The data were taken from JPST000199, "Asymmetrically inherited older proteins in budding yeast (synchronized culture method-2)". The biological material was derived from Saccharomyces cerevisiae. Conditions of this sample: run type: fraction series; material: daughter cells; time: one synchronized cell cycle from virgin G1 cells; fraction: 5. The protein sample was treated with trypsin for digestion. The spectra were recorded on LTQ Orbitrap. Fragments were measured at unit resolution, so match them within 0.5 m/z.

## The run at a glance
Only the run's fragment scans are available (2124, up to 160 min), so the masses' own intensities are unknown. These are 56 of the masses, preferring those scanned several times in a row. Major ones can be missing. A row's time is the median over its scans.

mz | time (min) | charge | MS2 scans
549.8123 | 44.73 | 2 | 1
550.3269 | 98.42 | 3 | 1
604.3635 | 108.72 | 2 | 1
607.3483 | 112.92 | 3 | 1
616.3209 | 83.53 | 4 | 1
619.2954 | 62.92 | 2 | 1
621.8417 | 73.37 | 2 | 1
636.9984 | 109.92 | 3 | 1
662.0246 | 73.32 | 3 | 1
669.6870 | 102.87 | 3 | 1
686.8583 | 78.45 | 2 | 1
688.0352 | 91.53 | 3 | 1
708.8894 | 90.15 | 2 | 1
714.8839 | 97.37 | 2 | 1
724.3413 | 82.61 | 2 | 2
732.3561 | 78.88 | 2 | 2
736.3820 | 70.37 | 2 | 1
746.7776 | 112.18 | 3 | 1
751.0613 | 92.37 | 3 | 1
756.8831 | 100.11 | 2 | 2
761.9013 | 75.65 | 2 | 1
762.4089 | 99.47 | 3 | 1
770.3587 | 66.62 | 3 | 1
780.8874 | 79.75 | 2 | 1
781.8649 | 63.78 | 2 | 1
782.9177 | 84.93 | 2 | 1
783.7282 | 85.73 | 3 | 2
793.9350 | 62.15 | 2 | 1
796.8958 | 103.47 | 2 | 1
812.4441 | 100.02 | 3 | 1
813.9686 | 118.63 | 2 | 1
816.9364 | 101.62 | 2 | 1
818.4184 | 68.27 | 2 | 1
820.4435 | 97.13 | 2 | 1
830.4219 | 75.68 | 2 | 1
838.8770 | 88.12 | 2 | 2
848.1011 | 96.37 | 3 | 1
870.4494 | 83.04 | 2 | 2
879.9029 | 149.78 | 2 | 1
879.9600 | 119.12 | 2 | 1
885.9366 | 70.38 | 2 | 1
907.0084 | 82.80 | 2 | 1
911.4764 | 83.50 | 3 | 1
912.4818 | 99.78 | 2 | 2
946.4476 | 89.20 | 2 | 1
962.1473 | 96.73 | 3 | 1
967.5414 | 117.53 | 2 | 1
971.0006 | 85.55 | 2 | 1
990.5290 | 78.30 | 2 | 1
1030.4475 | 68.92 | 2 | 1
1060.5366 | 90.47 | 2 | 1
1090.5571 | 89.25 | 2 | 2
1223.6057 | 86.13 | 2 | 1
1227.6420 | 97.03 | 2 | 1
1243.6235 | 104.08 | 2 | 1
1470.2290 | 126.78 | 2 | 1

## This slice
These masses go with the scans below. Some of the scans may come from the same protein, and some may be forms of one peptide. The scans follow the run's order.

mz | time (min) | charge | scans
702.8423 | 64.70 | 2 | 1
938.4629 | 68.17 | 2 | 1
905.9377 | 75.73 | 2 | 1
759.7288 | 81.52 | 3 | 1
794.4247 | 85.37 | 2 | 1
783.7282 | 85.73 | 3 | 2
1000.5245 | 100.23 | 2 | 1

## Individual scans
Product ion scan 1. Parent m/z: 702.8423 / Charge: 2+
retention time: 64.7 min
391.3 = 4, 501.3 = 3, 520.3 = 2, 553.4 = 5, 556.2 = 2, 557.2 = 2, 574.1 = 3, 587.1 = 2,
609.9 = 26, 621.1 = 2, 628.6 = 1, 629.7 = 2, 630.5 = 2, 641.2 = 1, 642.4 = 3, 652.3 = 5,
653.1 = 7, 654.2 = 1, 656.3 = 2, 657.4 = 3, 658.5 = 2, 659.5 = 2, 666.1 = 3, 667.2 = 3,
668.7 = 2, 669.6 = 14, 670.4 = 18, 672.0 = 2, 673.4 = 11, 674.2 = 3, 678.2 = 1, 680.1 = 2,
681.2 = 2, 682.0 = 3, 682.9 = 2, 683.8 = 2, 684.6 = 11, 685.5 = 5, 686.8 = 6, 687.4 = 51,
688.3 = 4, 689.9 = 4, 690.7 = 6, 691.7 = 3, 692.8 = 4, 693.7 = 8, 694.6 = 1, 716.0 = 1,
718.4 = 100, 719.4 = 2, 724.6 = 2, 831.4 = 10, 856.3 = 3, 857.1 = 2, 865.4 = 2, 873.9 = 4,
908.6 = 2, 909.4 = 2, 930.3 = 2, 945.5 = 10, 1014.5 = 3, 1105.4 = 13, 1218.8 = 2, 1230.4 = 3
Hits: {"SVIC[Carbamidomethyl]NIPTESER": "99%"}
Marked peaks:
| m/z | ion |
|---|---|
| 718.4 | y6 |
| 687.4 | b6 |
| 609.9 | y10 2+ |
| 670.4 | b6-NH3 |
| 1105.4 | y9 |
| 945.5 | y8 |
| 831.4 | y7 |
| 693.7 | precursor-H2O 2+ |
| 553.4 | y9 2+ |
| 391.3 | y3 |
| 688.3 | b6 iso1 |
| 1014.5 | b9 |
| 719.4 | y6 iso1 |
| 556.2 | b5-H2O |
| 520.3 | y4 |

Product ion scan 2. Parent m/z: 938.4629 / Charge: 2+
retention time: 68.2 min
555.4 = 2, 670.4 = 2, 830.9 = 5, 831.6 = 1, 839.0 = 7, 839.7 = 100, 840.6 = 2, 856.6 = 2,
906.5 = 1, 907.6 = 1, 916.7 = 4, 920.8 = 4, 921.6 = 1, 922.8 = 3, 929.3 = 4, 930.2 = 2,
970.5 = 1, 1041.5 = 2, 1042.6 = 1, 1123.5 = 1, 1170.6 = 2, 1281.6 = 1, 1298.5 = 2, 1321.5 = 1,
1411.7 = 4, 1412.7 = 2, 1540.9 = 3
Hits: {"TPHEIQEANSVDMSALK[Label:13C(6)]": "99%"}
Marked peaks:
| m/z | ion |
|---|---|
| 839.7 | y15 2+ |
| 1411.7 | y13 |
| 929.3 | precursor-H2O 2+ |
| 1540.9 | y14 |
| 1412.7 | y13 iso1 |
| 1298.5 | y12 |
| 555.4 | y5 |
| 1170.6 | y11 |
| 670.4 | y6 |

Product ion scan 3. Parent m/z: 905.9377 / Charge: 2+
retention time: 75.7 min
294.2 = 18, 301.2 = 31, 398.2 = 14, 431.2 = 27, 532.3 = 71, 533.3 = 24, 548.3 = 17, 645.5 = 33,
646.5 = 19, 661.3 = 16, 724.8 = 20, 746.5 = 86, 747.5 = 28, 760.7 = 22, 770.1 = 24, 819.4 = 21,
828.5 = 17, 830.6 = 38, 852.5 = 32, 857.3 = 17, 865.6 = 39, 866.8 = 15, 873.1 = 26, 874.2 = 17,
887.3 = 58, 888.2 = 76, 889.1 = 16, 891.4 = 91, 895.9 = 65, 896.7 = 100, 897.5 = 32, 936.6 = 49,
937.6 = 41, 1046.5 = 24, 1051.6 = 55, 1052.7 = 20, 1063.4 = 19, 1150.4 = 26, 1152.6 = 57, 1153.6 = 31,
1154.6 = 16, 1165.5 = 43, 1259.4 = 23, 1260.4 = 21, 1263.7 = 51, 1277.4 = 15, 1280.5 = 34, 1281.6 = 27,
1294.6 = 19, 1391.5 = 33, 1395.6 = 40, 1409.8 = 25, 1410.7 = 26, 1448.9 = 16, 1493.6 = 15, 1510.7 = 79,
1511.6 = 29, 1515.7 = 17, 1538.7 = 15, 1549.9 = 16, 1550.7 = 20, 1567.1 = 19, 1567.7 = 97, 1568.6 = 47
Hits: {"HYDTENNFEIQGLPK[Label:13C(6)]": "99%"}
Marked peaks:
| m/z | ion |
|---|---|
| 896.7 | precursor-H2O 2+ |
| 1510.7 | y13 |
| 1051.6 | y9 |
| 1263.7 | b10 |
| 1165.5 | y10 |
| 1395.6 | y12 |
| 1391.5 | b11 |
| 301.2 | b2 |
| 1511.6 | y13 iso1 |
| 1150.4 | b9 |
| 724.8 | b12 2+ |
| 1052.7 | y9 iso1 |
| 1294.6 | y11 |
| 857.3 | b7-NH3 |
| 548.3 | y5 |
| 661.3 | y6 |
| 1493.6 | y13-NH3 |
| 398.2 | b3-H2O |

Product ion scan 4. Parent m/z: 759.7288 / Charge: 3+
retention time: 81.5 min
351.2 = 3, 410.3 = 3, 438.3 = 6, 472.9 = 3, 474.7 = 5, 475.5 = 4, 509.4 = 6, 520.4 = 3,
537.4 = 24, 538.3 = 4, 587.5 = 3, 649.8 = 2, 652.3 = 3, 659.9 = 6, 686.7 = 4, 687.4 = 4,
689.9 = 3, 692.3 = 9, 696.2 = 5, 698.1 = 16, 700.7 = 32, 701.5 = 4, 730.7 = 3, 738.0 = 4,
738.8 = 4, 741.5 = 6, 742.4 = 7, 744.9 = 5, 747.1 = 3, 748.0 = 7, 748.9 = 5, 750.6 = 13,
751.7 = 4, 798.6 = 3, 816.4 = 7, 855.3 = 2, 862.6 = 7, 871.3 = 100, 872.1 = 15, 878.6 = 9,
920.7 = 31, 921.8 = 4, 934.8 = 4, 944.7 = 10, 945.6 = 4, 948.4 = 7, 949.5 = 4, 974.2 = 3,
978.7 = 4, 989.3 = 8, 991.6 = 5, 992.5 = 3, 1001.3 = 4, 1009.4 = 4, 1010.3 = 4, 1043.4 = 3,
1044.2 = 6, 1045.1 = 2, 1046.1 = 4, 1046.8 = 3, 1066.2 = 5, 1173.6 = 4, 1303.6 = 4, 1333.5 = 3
Hits: {"SVNHVPEDILNDKELNEAIK": "99%"}
Marked peaks:
| m/z | ion |
|---|---|
| 871.3 | y15 2+ |
| 700.7 | y12 2+ |
| 920.7 | y16 2+ |
| 537.4 | b5 |
| 698.1 | y18 3+ |
| 944.7 | y8 |
| 878.6 | b8 |
| 989.3 | y17 2+ |
| 816.4 | y7 |
| 438.3 | b4 |
| 509.4 | a5 |
| 991.6 | b9 |
| 1066.2 | b19 2+ |
| 945.6 | y8 iso1 |
| 538.3 | b5 iso1 |
| 687.4 | y6 |
| 1046.1 | y18 2+ |
| 992.5 | b9 iso1 |
| 587.5 | y10 2+ |
| 798.6 | y7-H2O |
| 974.2 | b17 2+ |

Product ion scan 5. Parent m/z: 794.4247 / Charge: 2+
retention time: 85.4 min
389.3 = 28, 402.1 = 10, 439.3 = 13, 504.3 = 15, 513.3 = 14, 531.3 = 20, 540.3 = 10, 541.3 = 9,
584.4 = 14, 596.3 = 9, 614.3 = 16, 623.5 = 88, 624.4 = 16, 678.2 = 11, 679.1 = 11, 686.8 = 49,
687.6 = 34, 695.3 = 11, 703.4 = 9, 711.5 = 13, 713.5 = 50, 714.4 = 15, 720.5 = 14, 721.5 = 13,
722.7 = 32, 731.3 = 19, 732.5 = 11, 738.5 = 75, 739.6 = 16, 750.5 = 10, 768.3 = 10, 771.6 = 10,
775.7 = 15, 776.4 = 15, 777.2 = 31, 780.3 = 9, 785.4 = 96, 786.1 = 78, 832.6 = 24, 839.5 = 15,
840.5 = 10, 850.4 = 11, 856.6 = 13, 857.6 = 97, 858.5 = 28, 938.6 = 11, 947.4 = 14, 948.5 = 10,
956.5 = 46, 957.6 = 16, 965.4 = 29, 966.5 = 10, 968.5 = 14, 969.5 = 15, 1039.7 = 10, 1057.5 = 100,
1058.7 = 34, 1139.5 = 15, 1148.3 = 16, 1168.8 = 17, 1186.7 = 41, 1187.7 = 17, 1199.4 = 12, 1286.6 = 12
Hits: {"SGAWETVLDLDNK[Label:13C(6)]K[Label:13C(6)]": "99%"}
Marked peaks:
| m/z | ion |
|---|---|
| 1057.5 | y9 |
| 857.6 | y7 |
| 785.4 | precursor-H2O 2+ |
| 713.5 | b7-H2O or y12-H2O 2+ |
| 686.8 | y11 2+ |
| 956.5 | y8 |
| 1186.7 | y10 |
| 1058.7 | y9 iso1 |
| 722.7 | y12 2+ |
| 858.5 | y7 iso1 |
| 531.3 | b5 |
| 731.3 | b7 |
| 614.3 | b6-H2O |
| 957.6 | y8 iso1 |
| 839.5 | y7-H2O |
| 513.3 | b5-H2O |
| 732.5 | b7 iso1 |
| 938.6 | y8-H2O |
| 840.5 | y7-H2O iso1 |
| 1039.7 | y9-H2O |
| 402.1 | b4 |

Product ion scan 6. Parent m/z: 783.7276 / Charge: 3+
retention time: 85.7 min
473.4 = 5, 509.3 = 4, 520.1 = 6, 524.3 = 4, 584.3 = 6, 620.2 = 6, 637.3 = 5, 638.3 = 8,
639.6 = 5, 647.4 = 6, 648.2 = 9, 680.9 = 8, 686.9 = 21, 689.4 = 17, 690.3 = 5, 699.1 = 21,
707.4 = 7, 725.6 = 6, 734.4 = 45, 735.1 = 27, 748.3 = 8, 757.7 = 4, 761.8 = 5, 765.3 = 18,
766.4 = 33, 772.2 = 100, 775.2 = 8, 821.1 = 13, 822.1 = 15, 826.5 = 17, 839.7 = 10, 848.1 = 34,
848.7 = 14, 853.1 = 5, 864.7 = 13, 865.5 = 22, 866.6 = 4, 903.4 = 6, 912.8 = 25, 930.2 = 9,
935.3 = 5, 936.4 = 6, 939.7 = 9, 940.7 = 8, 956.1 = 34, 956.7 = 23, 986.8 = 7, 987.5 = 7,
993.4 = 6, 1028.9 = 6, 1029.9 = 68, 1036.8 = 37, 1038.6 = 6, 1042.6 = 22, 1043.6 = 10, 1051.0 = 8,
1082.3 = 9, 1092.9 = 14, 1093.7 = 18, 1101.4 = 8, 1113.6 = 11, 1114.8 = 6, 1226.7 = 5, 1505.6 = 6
Hits: {"QYFSEQVATQEVIHSENVIK": "99%"}
Marked peaks:
| m/z | ion |
|---|---|
| 1029.9 | y18 2+ |
| 734.4 | y13 2+ |
| 848.1 | y15 2+ |
| 956.1 | y17 2+ |
| 766.4 | b6-NH3 |
| 912.8 | y16 2+ |
| 865.5 | b15-H2O 2+ or b7-NH3 |
| 686.9 | y18 3+ |
| 699.1 | y12 2+ |
| 765.3 | b6-H2O |
| 826.5 | y7 |
| 689.4 | y6 |
| 822.1 | b14-H2O 2+ |
| 939.7 | y8 |
| 648.2 | y11 2+ |
| 930.2 | b16-H2O 2+ |
| 775.2 | y14-H2O 2+ |
| 638.3 | b5-NH3 |
| 936.4 | b8-NH3 |
| 647.4 | b11-H2O 2+ |
| 725.6 | y13-H2O 2+ |
| 1038.6 | y9 |
| 935.3 | b8-H2O |
| 637.3 | b5-H2O |
| 690.3 | y6 iso1 |
| 473.4 | y4 |
| 509.3 | b4-NH3 |

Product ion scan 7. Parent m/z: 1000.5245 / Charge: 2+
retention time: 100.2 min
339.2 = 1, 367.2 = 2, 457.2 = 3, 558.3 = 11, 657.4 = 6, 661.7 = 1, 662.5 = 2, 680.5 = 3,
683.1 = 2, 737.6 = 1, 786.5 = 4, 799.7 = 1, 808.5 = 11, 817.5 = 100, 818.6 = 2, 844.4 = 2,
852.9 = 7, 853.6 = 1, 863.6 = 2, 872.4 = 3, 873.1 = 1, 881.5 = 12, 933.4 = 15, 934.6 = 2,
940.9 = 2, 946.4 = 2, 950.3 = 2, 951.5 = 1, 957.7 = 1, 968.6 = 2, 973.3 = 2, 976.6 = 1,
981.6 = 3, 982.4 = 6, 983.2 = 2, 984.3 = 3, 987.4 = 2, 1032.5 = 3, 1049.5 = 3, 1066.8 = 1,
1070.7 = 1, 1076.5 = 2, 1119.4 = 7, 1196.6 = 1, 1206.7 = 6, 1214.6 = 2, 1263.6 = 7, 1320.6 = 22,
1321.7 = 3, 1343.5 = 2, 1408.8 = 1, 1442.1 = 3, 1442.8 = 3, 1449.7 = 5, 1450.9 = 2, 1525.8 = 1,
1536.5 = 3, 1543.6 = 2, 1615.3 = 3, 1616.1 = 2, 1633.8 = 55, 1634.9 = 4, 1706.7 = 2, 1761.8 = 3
Hits: {"C[Carbamidomethyl]M[Oxidation]VAMAHIGNLPK[Label:13C(6)]FLNR[Label:13C(6)]": "15%", "C[Carbamidomethyl]MVAM[Oxidation]AHIGNLPK[Label:13C(6)]FLNR[Label:13C(6)]": "15%", "something else": "70%"}
The site of the modification is ambiguous.
Marked peaks, taking the likeliest candidate:
| m/z | ion |
|---|---|
| 817.5 | b7 |
| 1320.6 | y11 |
| 881.5 | y7-H2O |
| 786.5 | y6 |
| 1321.7 | y11 iso1 |
| 818.6 | b7 iso1 |
| 987.4 | b9 |

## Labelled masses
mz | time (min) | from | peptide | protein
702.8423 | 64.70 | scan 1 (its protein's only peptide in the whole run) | SVIC[Carbamidomethyl]NIPTESER | PEX1 (rests on one peptide)
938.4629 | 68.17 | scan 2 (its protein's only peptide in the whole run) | TPHEIQEANSVDMSALK[Label:13C(6)] | RIP1 (rests on one peptide)
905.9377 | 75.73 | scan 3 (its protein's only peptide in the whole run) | HYDTENNFEIQGLPK[Label:13C(6)] | CTR1 (rests on one peptide)
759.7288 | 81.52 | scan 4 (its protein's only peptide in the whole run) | SVNHVPEDILNDKELNEAIK | DPH1 (rests on one peptide)
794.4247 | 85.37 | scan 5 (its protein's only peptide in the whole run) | SGAWETVLDLDNK[Label:13C(6)]K[Label:13C(6)] | TRM3 (rests on one peptide)
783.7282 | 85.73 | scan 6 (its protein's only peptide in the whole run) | QYFSEQVATQEVIHSENVIK | SEC10 (rests on one peptide)
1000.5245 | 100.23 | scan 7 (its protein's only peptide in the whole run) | C[Carbamidomethyl]M[Oxidation]VAMAHIGNLPK[Label:13C(6)]FLNR[Label:13C(6)] (only a guess) | HIP1, if the peptide is right (rests on one peptide)